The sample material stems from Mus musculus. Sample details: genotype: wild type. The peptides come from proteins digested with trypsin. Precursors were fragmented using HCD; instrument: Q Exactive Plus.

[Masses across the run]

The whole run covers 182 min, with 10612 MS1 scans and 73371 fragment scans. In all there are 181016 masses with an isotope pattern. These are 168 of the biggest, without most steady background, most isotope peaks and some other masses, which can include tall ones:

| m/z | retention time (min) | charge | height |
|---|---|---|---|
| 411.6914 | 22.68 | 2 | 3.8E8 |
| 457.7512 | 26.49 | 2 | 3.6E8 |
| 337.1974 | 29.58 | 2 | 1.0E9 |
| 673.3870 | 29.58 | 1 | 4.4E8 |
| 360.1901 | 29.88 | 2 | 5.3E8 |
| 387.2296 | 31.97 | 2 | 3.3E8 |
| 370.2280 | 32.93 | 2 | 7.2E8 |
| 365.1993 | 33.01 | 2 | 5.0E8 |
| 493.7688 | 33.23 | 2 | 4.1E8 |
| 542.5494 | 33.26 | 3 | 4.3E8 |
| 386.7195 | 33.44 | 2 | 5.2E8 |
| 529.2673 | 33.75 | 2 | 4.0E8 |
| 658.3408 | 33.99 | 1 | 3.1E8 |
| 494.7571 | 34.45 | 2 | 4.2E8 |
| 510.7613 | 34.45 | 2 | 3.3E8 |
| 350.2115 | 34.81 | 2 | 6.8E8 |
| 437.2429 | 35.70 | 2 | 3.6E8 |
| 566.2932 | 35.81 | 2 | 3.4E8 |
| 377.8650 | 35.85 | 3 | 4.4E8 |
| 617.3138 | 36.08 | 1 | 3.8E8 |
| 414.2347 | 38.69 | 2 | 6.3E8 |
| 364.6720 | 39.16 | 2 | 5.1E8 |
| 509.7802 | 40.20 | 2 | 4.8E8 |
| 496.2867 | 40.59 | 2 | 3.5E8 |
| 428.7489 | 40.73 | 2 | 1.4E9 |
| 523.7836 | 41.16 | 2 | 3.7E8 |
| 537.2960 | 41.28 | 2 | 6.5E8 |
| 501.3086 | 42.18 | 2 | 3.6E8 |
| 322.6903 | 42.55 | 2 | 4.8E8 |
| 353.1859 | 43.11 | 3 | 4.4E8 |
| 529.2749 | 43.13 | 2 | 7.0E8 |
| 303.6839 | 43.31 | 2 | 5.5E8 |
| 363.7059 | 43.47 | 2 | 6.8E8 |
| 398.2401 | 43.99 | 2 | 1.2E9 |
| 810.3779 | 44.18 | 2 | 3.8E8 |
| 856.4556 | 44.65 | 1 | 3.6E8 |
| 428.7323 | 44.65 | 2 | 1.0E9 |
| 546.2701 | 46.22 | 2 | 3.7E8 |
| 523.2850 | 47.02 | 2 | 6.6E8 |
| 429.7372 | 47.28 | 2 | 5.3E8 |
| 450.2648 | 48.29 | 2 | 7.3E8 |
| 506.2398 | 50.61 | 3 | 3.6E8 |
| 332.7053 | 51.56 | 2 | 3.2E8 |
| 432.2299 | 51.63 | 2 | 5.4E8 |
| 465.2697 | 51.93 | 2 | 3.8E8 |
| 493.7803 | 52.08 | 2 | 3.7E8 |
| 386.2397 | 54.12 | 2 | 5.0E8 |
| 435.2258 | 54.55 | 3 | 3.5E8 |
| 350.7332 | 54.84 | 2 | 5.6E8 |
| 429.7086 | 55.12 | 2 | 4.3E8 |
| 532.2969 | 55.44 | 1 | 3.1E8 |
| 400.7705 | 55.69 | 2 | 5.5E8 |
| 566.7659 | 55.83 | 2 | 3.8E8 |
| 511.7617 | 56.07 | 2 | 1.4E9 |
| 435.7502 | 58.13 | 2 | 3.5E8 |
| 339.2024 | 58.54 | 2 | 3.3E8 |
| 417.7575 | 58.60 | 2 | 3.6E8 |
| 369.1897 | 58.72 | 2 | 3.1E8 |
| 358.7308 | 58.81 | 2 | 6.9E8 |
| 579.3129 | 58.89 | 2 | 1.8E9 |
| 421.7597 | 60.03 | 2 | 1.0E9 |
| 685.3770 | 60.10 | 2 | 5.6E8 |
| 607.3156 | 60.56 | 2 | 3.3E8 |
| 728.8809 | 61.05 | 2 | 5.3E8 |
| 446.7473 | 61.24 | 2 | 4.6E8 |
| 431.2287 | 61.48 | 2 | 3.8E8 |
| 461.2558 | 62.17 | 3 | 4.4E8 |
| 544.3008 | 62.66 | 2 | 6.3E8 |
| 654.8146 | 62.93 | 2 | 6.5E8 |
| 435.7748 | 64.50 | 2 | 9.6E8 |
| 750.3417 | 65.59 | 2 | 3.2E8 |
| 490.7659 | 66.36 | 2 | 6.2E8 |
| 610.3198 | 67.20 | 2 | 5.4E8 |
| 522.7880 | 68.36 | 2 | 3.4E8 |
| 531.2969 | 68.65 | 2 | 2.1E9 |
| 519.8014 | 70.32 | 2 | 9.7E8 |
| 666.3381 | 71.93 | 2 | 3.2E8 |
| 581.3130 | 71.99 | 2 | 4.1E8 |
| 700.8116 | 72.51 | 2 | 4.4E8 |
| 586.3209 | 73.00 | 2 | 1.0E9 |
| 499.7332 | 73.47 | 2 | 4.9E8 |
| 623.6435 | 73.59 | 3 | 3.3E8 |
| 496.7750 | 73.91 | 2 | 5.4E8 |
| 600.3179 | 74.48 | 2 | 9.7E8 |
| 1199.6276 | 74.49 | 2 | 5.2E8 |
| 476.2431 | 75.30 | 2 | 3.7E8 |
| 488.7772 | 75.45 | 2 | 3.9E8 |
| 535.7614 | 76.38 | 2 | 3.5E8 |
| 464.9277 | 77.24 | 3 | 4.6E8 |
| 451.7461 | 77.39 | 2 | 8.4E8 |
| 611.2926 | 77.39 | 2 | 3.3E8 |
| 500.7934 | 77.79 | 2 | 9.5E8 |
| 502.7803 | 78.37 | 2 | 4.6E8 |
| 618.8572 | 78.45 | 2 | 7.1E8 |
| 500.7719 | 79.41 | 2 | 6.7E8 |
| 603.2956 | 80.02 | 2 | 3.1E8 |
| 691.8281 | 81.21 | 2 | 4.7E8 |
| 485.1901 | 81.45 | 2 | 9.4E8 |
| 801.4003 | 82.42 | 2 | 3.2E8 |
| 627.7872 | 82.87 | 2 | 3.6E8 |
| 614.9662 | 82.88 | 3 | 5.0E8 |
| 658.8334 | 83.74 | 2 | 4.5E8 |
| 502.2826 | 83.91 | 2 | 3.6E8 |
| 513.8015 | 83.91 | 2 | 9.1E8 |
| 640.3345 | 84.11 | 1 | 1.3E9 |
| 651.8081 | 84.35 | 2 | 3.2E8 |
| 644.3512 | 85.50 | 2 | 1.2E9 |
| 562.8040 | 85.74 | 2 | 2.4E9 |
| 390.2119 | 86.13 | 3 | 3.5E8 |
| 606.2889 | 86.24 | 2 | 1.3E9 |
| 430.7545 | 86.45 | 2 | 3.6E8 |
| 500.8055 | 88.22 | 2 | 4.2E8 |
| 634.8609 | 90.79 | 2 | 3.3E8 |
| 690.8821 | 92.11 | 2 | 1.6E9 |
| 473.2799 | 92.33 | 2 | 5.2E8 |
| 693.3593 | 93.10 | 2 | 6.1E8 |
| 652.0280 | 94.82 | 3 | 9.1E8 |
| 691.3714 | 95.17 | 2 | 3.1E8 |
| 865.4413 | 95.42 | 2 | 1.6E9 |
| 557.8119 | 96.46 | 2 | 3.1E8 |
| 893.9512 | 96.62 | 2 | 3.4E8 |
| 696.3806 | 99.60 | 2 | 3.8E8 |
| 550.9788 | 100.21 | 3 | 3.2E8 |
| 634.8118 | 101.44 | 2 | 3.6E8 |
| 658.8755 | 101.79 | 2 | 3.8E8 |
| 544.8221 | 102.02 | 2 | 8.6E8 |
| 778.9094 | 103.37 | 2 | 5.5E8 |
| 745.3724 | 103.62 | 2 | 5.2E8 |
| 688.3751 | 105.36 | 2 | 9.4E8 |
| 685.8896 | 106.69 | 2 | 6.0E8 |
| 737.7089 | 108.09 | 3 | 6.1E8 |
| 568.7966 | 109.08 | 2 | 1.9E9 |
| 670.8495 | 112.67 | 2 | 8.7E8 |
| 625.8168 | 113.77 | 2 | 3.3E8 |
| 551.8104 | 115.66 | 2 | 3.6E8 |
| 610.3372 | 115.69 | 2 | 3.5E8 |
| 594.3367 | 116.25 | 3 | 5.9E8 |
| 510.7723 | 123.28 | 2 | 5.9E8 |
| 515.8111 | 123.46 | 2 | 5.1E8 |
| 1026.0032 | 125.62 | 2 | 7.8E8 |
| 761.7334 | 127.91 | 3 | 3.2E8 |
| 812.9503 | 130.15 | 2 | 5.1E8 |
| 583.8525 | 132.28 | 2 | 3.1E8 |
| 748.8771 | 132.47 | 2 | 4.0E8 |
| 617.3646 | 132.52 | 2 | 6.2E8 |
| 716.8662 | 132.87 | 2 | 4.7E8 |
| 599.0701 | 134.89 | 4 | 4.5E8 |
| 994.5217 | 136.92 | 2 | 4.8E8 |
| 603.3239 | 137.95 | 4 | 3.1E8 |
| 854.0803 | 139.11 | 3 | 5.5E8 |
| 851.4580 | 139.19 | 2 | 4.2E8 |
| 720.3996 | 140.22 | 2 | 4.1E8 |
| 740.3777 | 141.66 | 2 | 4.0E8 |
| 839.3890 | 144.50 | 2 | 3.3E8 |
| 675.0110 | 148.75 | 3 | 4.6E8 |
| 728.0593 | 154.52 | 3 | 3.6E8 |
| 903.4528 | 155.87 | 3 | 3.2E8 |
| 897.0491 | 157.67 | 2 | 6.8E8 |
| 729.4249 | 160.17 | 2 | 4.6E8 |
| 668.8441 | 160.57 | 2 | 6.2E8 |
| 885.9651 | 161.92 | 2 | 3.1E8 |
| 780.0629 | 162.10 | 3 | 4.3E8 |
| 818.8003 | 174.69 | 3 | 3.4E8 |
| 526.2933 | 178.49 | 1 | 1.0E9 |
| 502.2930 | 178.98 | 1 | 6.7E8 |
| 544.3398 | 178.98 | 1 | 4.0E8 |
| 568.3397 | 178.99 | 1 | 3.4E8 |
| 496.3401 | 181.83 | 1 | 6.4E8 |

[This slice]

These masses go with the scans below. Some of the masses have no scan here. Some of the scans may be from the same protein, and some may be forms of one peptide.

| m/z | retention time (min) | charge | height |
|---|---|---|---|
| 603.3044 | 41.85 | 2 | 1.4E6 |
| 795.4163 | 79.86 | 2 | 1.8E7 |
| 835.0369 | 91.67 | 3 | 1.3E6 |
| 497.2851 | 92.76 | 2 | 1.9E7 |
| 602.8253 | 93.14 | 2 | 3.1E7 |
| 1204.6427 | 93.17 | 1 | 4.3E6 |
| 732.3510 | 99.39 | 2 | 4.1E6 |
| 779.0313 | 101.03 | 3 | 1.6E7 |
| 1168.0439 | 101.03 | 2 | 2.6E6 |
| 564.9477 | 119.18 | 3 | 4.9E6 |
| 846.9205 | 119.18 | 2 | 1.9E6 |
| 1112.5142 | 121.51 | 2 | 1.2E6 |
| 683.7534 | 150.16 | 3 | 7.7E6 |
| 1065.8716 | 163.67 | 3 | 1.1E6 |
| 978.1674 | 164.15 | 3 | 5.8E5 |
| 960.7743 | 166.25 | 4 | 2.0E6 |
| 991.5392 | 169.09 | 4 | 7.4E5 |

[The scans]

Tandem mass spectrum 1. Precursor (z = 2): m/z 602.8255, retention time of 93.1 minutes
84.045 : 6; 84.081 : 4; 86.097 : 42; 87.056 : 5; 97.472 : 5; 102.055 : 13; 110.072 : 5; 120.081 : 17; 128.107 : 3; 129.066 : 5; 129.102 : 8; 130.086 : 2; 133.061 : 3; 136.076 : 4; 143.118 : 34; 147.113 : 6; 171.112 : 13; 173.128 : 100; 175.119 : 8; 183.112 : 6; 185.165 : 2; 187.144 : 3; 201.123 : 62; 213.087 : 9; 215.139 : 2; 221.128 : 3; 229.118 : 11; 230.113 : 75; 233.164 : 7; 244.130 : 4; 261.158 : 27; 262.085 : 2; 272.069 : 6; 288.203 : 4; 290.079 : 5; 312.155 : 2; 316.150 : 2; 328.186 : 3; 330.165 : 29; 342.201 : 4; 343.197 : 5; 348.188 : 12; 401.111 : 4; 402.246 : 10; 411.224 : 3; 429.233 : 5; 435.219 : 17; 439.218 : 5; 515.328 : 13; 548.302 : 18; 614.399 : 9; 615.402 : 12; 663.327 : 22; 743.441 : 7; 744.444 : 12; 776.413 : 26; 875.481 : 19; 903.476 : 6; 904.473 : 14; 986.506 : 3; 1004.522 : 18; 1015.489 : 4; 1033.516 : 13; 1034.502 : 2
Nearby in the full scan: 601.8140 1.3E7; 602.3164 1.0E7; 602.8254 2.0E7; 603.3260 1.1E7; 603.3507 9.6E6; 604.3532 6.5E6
Ranked matches:
1) SLEVLN[Deamidated]LSSNK | 99%
From: Oligodendrocyte-myelin glycoprotein (Omg, Q63912)
Identified fragments: 84.045 -> immonium E-H2O | 84.081 -> immonium K-NH3 | 86.097 -> immonium L/I | 87.056 -> immonium N | 102.055 -> immonium E | 129.102 -> y1-H2O | 130.086 -> y1-NH3 | 147.113 -> y1 | 173.128 -> a2 | 183.112 -> b2-H2O | 201.123 -> b2 | 229.118 -> int EV | 244.130 -> y2-NH3 | 261.158 -> y2 | 312.155 -> b3-H2O | 316.150 -> int N[Deamidated]LS | 328.186 -> int VLN[Deamidated] | 330.165 -> b3 | 342.201 -> int LEV | 348.188 -> y3 | 411.224 -> b4-H2O | 429.233 -> b4 | 435.219 -> y4 | 548.302 -> y5 | 663.327 -> y6 | 776.413 -> y7 | 875.481 -> y8 | 986.506 -> y9-H2O | 1004.522 -> y9

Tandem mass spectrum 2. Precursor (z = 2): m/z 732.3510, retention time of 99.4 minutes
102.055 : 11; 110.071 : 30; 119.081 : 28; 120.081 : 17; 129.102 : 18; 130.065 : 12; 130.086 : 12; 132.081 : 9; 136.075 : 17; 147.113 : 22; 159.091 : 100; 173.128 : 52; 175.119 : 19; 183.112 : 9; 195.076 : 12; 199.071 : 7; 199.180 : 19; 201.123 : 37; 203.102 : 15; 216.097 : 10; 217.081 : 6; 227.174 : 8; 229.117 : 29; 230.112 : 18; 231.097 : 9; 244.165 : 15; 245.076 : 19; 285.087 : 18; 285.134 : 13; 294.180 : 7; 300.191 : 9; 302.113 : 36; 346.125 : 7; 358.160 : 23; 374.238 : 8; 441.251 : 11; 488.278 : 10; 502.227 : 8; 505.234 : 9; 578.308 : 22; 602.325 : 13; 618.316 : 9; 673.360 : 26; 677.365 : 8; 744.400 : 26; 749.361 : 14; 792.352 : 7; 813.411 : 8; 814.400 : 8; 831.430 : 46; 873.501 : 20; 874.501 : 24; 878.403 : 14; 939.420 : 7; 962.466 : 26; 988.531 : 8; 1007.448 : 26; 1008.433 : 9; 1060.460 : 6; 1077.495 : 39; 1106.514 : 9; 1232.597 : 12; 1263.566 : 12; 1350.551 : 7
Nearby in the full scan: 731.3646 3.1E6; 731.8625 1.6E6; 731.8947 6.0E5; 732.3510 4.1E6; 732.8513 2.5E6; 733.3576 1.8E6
Ranked matches:
1) SLWN[Deamidated]MSAANNNIK | 99%
From: Oligodendrocyte-myelin glycoprotein (Omg, Q63912)
Identified fragments: 129.102 -> y1-H2O | 130.086 -> y1-NH3 | 147.113 -> y1 | 159.091 -> immonium W | 173.128 -> a2 | 183.112 -> b2-H2O | 201.123 -> b2 | 230.112 -> int SAA | 302.113 -> int WN[Deamidated] | 374.238 -> y3 | 488.278 -> y4 | 502.227 -> b4 | 602.325 -> y5 | 673.360 -> y6 | 744.400 -> y7 | 813.411 -> y8-H2O | 814.400 -> y8-NH3 | 831.430 -> y8 | 962.466 -> y9 | 1060.460 -> y10-NH3 | 1077.495 -> y10 | 1263.566 -> y11

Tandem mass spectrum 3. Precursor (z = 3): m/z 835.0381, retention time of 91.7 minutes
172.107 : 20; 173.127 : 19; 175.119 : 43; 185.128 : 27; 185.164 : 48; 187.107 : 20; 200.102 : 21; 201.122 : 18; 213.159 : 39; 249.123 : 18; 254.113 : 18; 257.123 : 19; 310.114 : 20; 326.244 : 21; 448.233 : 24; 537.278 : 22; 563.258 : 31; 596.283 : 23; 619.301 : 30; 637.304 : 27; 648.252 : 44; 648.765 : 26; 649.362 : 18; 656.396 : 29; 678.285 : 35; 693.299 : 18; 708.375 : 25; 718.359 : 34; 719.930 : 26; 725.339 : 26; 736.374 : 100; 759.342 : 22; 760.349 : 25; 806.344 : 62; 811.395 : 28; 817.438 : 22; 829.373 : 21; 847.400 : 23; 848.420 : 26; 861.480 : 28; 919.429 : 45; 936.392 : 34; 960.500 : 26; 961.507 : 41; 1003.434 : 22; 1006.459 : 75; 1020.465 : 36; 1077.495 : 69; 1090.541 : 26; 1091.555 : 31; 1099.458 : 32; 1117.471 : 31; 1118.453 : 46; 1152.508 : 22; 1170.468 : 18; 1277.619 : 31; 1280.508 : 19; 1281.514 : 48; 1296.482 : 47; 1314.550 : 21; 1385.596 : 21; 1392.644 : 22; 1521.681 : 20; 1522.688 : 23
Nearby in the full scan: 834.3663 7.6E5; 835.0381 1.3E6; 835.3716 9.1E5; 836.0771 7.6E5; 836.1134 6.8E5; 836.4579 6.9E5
Ranked matches:
1) QAAADSATEHESDIASLQDDLC[Carbamidomethyl]R | 99%
From: Coiled-coil domain-containing protein 136 (Ccdc136, Q3TVA9)
Identified fragments: 172.107 -> a2 | 175.119 -> y1 | 200.102 -> b2 | 254.113 -> b3-NH3 | 448.233 -> y3 | 563.258 -> y4 | 648.252 -> b13-H2O 2+ | 678.285 -> y5 | 806.344 -> y6 | 919.429 -> y7 | 1006.459 -> y8 | 1077.495 -> y9 | 1152.508 -> y21 2+ | 1392.644 -> y12 | 1521.681 -> y13 | 1522.688 -> y13 isotope

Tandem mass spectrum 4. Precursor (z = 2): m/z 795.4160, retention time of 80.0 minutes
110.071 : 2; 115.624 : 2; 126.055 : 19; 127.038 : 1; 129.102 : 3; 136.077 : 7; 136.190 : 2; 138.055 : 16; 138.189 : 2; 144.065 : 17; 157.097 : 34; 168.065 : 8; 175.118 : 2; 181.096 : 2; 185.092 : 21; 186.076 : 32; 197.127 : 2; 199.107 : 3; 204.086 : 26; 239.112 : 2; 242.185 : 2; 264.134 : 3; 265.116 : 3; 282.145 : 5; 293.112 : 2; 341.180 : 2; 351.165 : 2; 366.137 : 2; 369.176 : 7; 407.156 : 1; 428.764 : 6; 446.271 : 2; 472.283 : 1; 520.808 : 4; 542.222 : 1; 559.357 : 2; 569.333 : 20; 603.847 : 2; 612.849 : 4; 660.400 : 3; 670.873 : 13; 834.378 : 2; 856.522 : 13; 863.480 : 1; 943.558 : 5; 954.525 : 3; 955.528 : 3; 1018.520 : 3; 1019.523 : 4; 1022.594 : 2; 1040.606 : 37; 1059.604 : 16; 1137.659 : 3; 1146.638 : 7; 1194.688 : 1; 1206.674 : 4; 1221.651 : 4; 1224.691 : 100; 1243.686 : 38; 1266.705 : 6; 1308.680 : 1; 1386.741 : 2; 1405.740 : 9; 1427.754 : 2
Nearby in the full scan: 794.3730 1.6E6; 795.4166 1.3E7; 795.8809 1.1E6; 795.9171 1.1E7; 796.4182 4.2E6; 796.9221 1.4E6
Ranked matches:
1) SPPSPVTLSIAR with O-linked sugar of composition HexNAc1Hex1 (+365.132 Da) (unlocalised) | 90%
From: Oligodendrocyte-myelin glycoprotein (Omg, Q63912)
Identified fragments: 138.055 -> HexNAc fragment | 144.065 -> HexNAc fragment | 157.097 -> a2 | 168.065 -> HexNAc-2H2O | 175.118 -> y1 | 185.092 -> b2 | 186.076 -> HexNAc-H2O | 197.127 -> int PV | 204.086 -> HexNAc | 264.134 -> b3-H2O | 282.145 -> b3 | 341.180 -> a4 | 351.165 -> b4-H2O | 366.137 -> HexHexNAc | 369.176 -> b4 | 428.764 -> y8 2+ | 446.271 -> y4 | 472.283 -> y9 2+ | 520.808 -> y10 2+ | 559.357 -> y5 | 569.333 -> y11 2+ | 612.849 -> Y0 2+ | 660.400 -> y6 | 856.522 -> y8 | 943.558 -> y9 | 1022.594 -> y10-H2O | 1040.606 -> y10 | 1137.659 -> y11 | 1224.691 -> Y0 | 1427.754 -> Y1

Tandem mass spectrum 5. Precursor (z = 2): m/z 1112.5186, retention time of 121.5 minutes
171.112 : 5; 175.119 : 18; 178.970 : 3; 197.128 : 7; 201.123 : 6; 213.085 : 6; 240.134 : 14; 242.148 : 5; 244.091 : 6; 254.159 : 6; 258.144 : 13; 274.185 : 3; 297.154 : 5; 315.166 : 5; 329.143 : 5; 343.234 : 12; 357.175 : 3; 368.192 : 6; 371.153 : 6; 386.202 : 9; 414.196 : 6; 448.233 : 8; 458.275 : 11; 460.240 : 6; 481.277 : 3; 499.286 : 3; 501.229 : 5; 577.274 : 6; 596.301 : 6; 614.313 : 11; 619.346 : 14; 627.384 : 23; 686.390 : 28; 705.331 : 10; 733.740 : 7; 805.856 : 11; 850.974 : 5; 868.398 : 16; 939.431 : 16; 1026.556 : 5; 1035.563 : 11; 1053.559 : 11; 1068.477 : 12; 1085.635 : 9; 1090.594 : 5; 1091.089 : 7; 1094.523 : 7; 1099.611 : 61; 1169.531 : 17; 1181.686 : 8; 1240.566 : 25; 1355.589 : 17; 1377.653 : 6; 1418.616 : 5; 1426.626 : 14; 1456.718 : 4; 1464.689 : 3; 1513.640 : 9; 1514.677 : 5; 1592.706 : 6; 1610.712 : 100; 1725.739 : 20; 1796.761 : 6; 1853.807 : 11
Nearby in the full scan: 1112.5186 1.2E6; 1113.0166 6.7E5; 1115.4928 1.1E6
Ranked matches:
1) LSGLGADPSADATEAYQELC[Carbamidomethyl]R | 99%
From: Receptor-type tyrosine-protein phosphatase N2 (Ptprn2, P80560)
Identified fragments: 171.112 -> int GL | 175.119 -> y1 | 201.123 -> b2 | 213.085 -> int DP | 240.134 -> b3-H2O | 242.148 -> int LGA | 244.091 -> int GAD | 258.144 -> b3 | 315.166 -> int SGLG | 357.175 -> int LGAD | 371.153 -> int ADPS | 448.233 -> y3 | 481.277 -> b6-H2O | 499.286 -> b6 | 577.274 -> y4 | 596.301 -> b7-H2O | 614.313 -> b7 | 705.331 -> y5 | 805.856 -> y14 2+ | 868.398 -> y6 | 939.431 -> y7 | 1068.477 -> y8 | 1169.531 -> y9 | 1240.566 -> y10 | 1355.589 -> y11 | 1426.626 -> y12 | 1513.640 -> y13 | 1592.706 -> y14-H2O | 1610.712 -> y14 | 1725.739 -> y15 | 1796.761 -> y16 | 1853.807 -> y17

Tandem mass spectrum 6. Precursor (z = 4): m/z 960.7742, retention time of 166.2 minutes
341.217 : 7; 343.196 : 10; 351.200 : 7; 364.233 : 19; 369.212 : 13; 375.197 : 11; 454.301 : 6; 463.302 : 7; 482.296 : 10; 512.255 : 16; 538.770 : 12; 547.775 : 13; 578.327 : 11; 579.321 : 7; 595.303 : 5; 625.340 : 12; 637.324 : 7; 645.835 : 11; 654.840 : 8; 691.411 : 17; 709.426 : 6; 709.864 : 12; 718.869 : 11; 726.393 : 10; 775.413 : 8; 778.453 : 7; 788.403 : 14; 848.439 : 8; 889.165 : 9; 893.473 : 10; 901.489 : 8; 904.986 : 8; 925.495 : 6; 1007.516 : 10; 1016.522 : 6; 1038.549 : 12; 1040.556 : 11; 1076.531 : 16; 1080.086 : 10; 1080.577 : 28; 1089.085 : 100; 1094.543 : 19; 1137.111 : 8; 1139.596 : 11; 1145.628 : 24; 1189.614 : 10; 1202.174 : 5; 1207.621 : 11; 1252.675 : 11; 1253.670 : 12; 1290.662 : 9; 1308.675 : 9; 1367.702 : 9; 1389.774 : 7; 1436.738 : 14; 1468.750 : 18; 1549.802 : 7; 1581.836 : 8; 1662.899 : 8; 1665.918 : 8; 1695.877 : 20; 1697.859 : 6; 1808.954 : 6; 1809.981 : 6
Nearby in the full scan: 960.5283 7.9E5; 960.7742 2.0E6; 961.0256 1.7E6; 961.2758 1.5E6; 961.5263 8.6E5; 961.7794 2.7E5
Ranked matches:
1) LHIVDLSNNSLTQILPGTLINLTN[Deamidated]LTHLYLHNNK via the M+2 peak | 70%
2) LHIVDLSN[Deamidated]NSLTQILPGTLINLTNLTHLYLHNNK via the M+2 peak | 20%
From: Oligodendrocyte-myelin glycoprotein (Omg, Q63912)
Identified fragments, taking the likeliest candidate: 341.217 -> int LIN | 343.196 -> int LTQ | 364.233 -> b3 | 369.212 -> int LPGT | 375.197 -> y3 | 454.301 -> int LINL | 463.302 -> b4 | 482.296 -> int PGTLI | 512.255 -> y4 | 538.770 -> b10-NH3 2+ | 578.327 -> b5 | 625.340 -> y5 | 645.835 -> b12-NH3 2+ | 691.411 -> b6 | 709.864 -> b13-NH3 2+ | 726.393 -> y19 3+ | 788.403 -> y6 | 848.439 -> y14 2+ | 901.489 -> y7 | 904.986 -> y15 2+ | 1038.549 -> y8 | 1040.556 -> y18 2+ | 1076.531 -> b10-NH3 | 1080.086 -> y19-H2O 2+ | 1080.577 -> y19-NH3 2+ | 1089.085 -> y19 2+ | 1137.111 -> y20-NH3 2+ | 1139.596 -> y9 | 1145.628 -> y20 2+ | 1189.614 -> b11-NH3 | 1202.174 -> y21 2+ | 1252.675 -> y10 | 1253.670 -> y10 isotope | 1290.662 -> b12-NH3 | 1367.702 -> y11 | 1468.750 -> y12 | 1581.836 -> y13 | 1695.877 -> y14 | 1808.954 -> y15

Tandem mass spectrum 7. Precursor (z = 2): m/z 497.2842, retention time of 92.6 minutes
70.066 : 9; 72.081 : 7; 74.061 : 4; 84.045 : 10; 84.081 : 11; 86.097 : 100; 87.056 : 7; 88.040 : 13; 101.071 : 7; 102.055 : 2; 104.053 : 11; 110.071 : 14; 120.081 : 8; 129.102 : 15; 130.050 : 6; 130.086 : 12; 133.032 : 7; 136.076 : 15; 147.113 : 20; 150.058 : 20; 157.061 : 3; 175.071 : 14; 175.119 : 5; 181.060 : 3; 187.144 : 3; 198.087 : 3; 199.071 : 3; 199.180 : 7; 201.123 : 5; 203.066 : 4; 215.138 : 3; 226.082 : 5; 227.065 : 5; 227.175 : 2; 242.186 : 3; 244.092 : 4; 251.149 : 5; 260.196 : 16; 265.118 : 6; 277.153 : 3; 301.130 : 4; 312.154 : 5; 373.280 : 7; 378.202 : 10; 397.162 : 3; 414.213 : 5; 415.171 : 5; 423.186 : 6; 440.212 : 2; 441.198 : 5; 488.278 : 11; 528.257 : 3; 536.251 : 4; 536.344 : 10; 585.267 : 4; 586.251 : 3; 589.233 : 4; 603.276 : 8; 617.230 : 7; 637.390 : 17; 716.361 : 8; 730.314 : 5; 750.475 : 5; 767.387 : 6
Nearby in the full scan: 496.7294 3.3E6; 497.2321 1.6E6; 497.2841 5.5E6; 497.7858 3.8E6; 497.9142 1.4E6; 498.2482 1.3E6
Ranked matches:
1) QN[Deamidated]ITYLLK | 70%
2) Q[Deamidated]NITYLLK | 25%
From: Oligodendrocyte-myelin glycoprotein (Omg, Q63912)
Identified fragments, taking the likeliest candidate: 74.061 -> immonium T | 84.045 -> immonium Q-NH3 | 84.081 -> immonium K-NH3 | 86.097 -> immonium L/I | 101.071 -> a1 | 129.102 -> y1-H2O | 130.086 -> y1-NH3 | 136.076 -> immonium Y | 147.113 -> y1 | 187.144 -> int IT-CO | 199.180 -> int LL-CO | 215.138 -> int IT | 226.082 -> b2-H2O | 227.065 -> b2-NH3 | 227.175 -> int LL | 242.186 -> y2-H2O | 244.092 -> b2 | 260.196 -> y2 | 265.118 -> int TY | 277.153 -> int YL | 373.280 -> y3 | 378.202 -> int ITY | 440.212 -> b4-H2O | 441.198 -> b4-NH3 | 488.278 -> prec-H2O 2+ | 536.344 -> y4 | 603.276 -> b5-H2O | 637.390 -> y5 | 716.361 -> b6-H2O | 750.475 -> y6

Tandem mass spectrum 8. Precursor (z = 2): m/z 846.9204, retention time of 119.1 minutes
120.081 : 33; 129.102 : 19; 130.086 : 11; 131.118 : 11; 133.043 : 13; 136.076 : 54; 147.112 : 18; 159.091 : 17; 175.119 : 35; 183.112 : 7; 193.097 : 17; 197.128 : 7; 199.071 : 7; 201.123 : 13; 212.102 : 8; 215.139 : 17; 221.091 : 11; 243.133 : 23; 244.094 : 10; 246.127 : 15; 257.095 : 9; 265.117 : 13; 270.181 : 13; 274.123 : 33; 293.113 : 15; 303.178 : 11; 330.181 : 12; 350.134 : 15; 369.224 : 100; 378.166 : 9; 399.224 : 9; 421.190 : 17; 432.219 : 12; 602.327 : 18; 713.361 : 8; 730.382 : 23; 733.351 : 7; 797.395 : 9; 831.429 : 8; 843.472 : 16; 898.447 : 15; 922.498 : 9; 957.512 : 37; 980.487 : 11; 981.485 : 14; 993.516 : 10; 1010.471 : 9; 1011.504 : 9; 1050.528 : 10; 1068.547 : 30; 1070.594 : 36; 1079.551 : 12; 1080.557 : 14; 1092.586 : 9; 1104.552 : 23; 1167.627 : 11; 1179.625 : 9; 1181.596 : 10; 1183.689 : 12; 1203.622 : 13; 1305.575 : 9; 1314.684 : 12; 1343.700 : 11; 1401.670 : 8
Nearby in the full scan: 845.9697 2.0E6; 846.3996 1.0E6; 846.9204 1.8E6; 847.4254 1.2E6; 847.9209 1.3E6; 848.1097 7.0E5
Ranked matches:
1) GYEC[Carbamidomethyl]ILNIQGIEQR | 99%
From: Plexin-A4 (Plxna4, Q80UG2)
Identified fragments: 133.043 -> immonium C(cam) | 136.076 -> immonium Y | 175.119 -> y1 | 193.097 -> a2 | 221.091 -> b2 | 303.178 -> y2 | 350.134 -> b3 | 432.219 -> y3 | 602.327 -> y5 | 713.361 -> y6-NH3 | 730.382 -> y6 | 843.472 -> y7 | 957.512 -> y8 | 1070.594 -> y9 | 1183.689 -> y10 | 1343.700 -> y11

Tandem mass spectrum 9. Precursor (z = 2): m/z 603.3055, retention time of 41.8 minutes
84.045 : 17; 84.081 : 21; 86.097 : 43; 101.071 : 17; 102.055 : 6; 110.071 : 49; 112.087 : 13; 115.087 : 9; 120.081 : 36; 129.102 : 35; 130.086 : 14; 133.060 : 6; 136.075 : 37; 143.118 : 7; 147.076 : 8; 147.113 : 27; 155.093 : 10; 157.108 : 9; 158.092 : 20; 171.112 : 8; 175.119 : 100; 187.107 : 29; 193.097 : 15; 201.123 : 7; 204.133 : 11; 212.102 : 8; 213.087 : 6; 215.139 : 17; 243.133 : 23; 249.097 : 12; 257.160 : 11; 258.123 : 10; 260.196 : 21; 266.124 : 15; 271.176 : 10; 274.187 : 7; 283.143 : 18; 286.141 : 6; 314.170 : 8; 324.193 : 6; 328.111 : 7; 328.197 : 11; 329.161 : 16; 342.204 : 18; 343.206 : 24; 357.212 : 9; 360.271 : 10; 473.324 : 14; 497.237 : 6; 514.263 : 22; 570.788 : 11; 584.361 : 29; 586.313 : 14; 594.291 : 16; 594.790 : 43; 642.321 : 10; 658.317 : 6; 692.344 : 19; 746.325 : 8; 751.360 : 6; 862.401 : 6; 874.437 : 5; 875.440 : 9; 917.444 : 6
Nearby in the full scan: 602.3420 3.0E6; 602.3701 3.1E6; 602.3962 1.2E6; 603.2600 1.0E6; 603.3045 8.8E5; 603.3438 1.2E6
Ranked matches:
1) RLEDQFQNR | 99%
From: Receptor-type tyrosine-protein phosphatase N2 (Ptprn2, P80560)
Identified fragments: 84.045 -> immonium E-H2O | 86.097 -> immonium L/I | 101.071 -> immonium Q | 102.055 -> immonium E | 112.087 -> immonium R-NH3 | 120.081 -> immonium F | 157.108 -> y1-H2O | 158.092 -> y1-NH3 | 175.119 -> y1 | 497.237 -> b4-NH3 | 514.263 -> b4 | 594.291 -> prec-H2O 2+ | 594.790 -> prec-NH3 2+ | 642.321 -> b5 | 692.344 -> y5 | 917.444 -> b7

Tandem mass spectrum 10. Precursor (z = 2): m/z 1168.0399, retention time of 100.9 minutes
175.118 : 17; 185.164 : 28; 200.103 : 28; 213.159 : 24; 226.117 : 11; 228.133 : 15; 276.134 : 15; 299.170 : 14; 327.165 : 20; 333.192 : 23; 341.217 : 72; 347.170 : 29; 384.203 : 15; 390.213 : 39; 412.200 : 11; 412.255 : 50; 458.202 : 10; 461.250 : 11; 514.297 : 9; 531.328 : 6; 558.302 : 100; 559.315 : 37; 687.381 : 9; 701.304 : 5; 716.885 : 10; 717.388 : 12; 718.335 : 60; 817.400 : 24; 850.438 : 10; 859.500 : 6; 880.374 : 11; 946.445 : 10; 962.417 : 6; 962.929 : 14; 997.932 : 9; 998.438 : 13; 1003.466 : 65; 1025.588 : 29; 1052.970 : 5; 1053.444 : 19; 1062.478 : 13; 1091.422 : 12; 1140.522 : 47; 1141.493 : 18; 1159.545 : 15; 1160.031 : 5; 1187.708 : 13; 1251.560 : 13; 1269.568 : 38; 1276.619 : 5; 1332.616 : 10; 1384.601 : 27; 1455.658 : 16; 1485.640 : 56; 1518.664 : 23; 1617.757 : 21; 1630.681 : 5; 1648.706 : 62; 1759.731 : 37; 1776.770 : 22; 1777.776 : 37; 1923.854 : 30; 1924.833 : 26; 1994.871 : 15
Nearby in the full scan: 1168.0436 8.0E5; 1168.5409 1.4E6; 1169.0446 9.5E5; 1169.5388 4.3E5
Ranked matches:
1) GLQMKC[Carbamidomethyl]VFC[Carbamidomethyl]HKTGATSGC[Carbamidomethyl]HR | 85%
From: Histone-lysine N-methyltransferase 2C (Kmt2c, Q8BRH4)
Identified fragments: 175.118 -> y1 | 299.170 -> b3 | 412.200 -> b4-H2O | 558.302 -> b5 | 701.304 -> b6-NH3 | 718.335 -> b6 | 817.400 -> b7 | 880.374 -> y15-H2O 2+ | 946.445 -> b8-H2O | 1518.664 -> y13 | 1759.731 -> y15-H2O | 1777.776 -> y15

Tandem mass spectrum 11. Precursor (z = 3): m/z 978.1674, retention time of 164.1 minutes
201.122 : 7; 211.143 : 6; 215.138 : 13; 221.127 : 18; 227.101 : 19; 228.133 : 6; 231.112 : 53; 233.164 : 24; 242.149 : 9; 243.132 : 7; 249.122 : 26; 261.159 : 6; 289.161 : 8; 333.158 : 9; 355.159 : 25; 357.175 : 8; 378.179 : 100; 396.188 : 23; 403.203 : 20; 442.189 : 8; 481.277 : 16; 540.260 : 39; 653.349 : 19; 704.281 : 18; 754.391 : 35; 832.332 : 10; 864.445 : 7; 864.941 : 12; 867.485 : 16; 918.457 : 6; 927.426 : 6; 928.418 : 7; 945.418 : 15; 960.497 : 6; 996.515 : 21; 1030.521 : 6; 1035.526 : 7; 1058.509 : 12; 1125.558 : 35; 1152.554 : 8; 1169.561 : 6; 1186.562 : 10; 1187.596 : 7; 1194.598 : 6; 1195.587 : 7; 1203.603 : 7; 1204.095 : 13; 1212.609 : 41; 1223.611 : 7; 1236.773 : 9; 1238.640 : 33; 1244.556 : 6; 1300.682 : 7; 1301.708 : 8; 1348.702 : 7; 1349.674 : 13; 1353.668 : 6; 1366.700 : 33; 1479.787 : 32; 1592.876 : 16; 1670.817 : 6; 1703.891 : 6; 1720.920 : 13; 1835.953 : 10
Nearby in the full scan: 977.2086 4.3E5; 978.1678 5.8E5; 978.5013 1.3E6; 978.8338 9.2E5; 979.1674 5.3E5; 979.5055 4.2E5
Ranked matches:
1) FTFIPEQSFDQLLQLQ[Deamidated]EITLHNNR | 99%
From: Oligodendrocyte-myelin glycoprotein (Omg, Q63912)
Identified fragments: 211.143 -> int IP | 215.138 -> int IT | 221.127 -> a2 | 227.101 -> int PE | 231.112 -> b2-H2O | 233.164 -> int FI-CO | 242.149 -> int QL | 243.132 -> int LQ[Deamidated] | 249.122 -> b2 | 261.159 -> int FI | 289.161 -> y2 | 355.159 -> int PEQ | 357.175 -> int DQL | 378.179 -> b3-H2O | 396.188 -> b3 | 403.203 -> y3 | 442.189 -> int PEQS | 540.260 -> y4 | 653.349 -> y5 | 704.281 -> int PEQSFD | 754.391 -> y6 | 867.485 -> y7 | 996.515 -> y8 | 1035.526 -> y17 2+ | 1125.558 -> y9 | 1203.603 -> y20-H2O 2+ | 1204.095 -> y20-NH3 2+ | 1212.609 -> y20 2+ | 1238.640 -> y10 | 1348.702 -> y11-H2O | 1349.674 -> y11-NH3 | 1366.700 -> y11 | 1479.787 -> y12 | 1592.876 -> y13 | 1703.891 -> y14-NH3 | 1720.920 -> y14 | 1835.953 -> y15

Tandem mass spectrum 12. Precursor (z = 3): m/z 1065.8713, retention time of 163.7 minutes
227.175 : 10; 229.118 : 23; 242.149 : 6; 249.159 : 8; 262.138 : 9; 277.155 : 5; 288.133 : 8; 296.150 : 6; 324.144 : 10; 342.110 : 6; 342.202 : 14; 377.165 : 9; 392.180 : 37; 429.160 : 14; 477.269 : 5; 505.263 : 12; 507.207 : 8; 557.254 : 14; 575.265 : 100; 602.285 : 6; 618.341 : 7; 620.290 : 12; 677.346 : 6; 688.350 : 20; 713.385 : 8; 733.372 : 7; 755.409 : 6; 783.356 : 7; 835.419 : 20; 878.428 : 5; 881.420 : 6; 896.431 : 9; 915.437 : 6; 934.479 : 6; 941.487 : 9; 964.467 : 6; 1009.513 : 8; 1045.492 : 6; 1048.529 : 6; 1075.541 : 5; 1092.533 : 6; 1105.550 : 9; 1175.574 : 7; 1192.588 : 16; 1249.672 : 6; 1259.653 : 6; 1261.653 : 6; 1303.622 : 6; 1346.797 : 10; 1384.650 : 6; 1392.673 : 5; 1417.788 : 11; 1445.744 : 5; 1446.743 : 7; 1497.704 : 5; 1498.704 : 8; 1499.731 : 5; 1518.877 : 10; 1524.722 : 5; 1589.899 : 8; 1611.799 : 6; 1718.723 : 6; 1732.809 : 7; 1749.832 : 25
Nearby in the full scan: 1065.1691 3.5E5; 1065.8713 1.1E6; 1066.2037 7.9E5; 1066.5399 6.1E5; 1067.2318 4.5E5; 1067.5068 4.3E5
Ranked matches:
1) LDYLDLYLIHWPQGFQSGNVFLPTDDK via the M+1 peak | 90%
Identified fragments: 227.175 -> int LI | 229.118 -> b2 | 249.159 -> int YL-CO | 262.138 -> y2 | 277.155 -> int YL | 288.133 -> y5 2+ | 296.150 -> int HW-CO | 324.144 -> int HW | 342.202 -> int LDL | 377.165 -> y3 | 392.180 -> b3 | 429.160 -> int PTDD | 477.269 -> a4 | 505.263 -> b4 | 507.207 -> int DYLD | 557.254 -> y5-H2O | 575.265 -> y5 | 602.285 -> b5-H2O | 620.290 -> b5 | 688.350 -> y6 | 733.372 -> b6 | 835.419 -> y7 | 878.428 -> b7-H2O | 896.431 -> b7 | 934.479 -> y8 | 1009.513 -> b8 | 1048.529 -> y9 | 1105.550 -> y10 | 1192.588 -> y11 | 1259.653 -> b10 | 1303.622 -> y12-NH3 | 1445.744 -> b11 | 1446.743 -> b11 isotope | 1524.722 -> y14 | 1732.809 -> y16-NH3 | 1749.832 -> y16

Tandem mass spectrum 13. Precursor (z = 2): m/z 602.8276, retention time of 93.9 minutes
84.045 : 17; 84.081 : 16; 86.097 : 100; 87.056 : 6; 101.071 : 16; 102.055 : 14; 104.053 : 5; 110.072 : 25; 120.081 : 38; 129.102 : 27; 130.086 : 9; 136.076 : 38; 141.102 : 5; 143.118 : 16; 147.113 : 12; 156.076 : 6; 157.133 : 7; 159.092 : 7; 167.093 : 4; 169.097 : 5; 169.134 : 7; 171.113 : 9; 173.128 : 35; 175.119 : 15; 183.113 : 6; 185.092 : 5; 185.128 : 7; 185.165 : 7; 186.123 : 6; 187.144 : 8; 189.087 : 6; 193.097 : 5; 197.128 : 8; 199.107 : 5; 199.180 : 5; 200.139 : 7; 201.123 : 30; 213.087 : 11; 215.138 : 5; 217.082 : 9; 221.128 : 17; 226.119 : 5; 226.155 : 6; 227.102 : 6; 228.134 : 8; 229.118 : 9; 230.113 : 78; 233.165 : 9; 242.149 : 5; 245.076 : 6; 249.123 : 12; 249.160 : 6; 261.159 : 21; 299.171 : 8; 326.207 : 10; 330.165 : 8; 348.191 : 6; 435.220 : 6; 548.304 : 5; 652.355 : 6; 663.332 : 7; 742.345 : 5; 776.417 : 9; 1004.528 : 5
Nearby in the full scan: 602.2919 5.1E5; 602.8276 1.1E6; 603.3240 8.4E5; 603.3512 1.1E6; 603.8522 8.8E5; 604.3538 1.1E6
Same precursor as scan 1. Recurring here: scan 1's y1, y2, y3, y4, y5, y6, y7 and y9.
Ranked matches:
1) SLEVLN[Deamidated]LSSNK | 99%
From: Oligodendrocyte-myelin glycoprotein (Omg, Q63912)
Identified fragments: 84.045 -> immonium E-H2O | 84.081 -> immonium K-NH3 | 86.097 -> immonium L/I | 87.056 -> immonium N | 102.055 -> immonium E | 129.102 -> y1-H2O | 130.086 -> y1-NH3 | 147.113 -> y1 | 173.128 -> a2 | 183.113 -> b2-H2O | 201.123 -> b2 | 261.159 -> y2 | 330.165 -> b3 | 348.191 -> y3 | 435.220 -> y4 | 548.304 -> y5 | 663.332 -> y6 | 776.417 -> y7 | 1004.528 -> y9

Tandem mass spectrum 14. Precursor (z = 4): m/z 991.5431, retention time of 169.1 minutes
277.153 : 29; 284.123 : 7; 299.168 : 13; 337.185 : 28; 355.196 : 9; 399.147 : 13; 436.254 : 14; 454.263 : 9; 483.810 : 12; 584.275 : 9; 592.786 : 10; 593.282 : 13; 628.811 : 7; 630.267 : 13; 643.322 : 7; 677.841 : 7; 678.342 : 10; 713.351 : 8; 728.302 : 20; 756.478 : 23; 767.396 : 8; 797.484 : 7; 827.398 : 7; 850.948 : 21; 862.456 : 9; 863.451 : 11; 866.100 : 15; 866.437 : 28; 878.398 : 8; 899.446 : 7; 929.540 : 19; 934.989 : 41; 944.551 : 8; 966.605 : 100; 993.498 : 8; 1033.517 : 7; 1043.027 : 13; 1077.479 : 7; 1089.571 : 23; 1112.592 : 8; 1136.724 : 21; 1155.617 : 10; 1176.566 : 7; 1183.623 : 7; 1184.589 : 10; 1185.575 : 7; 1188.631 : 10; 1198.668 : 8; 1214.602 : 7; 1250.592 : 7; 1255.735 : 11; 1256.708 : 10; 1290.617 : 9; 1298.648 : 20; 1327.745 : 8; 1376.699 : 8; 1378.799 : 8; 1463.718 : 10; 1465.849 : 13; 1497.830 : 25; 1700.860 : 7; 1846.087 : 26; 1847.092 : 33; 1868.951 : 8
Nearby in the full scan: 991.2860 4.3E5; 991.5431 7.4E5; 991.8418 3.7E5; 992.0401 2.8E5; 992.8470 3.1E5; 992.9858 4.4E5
Ranked matches:
1) SAQDDIFTQAVNMAGLPAVSVPVALSNQGLPIGLQLIGR via the M+2 peak | 85%
From: Glutamyl-tRNA(Gln) amidotransferase subunit A, mitochondrial (Qrsl1, Q9CZN8)
Identified fragments: 355.196 -> int PAVS | 483.810 -> y9 2+ | 630.267 -> b6 | 756.478 -> y7 | 878.398 -> b8 | 966.605 -> y9 | 1077.479 -> b10 | 1136.724 -> y11 | 1176.566 -> b11 | 1290.617 -> b12 | 1327.745 -> y27-NH3 2+ | 1378.799 -> y13 | 1465.849 -> y14 | 1846.087 -> y18 | 1847.092 -> y18 isotope

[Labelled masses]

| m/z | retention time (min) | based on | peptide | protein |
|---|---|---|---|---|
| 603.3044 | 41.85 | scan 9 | RLEDQFQNR | Ptprn2 |
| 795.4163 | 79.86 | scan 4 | SPPSPVTLSIAR with O-linked sugar of composition HexNAc1Hex1 (+365.132 Da) (unlocalised) | Omg |
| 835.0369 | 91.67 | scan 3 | QAAADSATEHESDIASLQDDLC[Carbamidomethyl]R | Ccdc136 |
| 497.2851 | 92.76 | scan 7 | QN[Deamidated]ITYLLK (site uncertain) | Omg |
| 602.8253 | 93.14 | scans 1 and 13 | SLEVLN[Deamidated]LSSNK | Omg |
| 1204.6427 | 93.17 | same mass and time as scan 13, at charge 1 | SLEVLN[Deamidated]LSSNK | Omg |
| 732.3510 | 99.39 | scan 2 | SLWN[Deamidated]MSAANNNIK | Omg |
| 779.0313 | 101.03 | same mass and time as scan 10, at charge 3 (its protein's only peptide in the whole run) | GLQMKC[Carbamidomethyl]VFC[Carbamidomethyl]HKTGATSGC[Carbamidomethyl]HR | Kmt2c (rests on one peptide) |
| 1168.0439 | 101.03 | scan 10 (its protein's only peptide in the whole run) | GLQMKC[Carbamidomethyl]VFC[Carbamidomethyl]HKTGATSGC[Carbamidomethyl]HR | Kmt2c (rests on one peptide) |
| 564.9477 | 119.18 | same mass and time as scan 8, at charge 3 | GYEC[Carbamidomethyl]ILNIQGIEQR | Plxna4 |
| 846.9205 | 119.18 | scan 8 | GYEC[Carbamidomethyl]ILNIQGIEQR | Plxna4 |
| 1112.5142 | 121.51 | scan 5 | LSGLGADPSADATEAYQELC[Carbamidomethyl]R | Ptprn2 |
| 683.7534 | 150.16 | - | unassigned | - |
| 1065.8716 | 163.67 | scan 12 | LDYLDLYLIHWPQGFQSGNVFLPTDDK via the M+1 peak | - |
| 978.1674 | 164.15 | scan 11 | FTFIPEQSFDQLLQLQ[Deamidated]EITLHNNR | Omg |
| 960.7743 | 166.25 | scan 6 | LHIVDLSNNSLTQILPGTLINLTN[Deamidated]LTHLYLHNNK via the M+2 peak (uncertain) | Omg |
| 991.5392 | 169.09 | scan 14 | SAQDDIFTQAVNMAGLPAVSVPVALSNQGLPIGLQLIGR via the M+2 peak | Qrsl1 |

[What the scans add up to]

- Scans 1, 2, 4, 6, 7, 11 and 13: 6 peptides of Oligodendrocyte-myelin glycoprotein (Omg, Q63912). These scans cover residues 100-112, 147-157, 169-226, 233-240 and 373-384 of its 440 residues.
- Scans 5 and 9: 2 peptides of Receptor-type tyrosine-protein phosphatase N2 (Ptprn2, P80560). These scans cover residues 455-463 and 637-657 of its 1001 residues.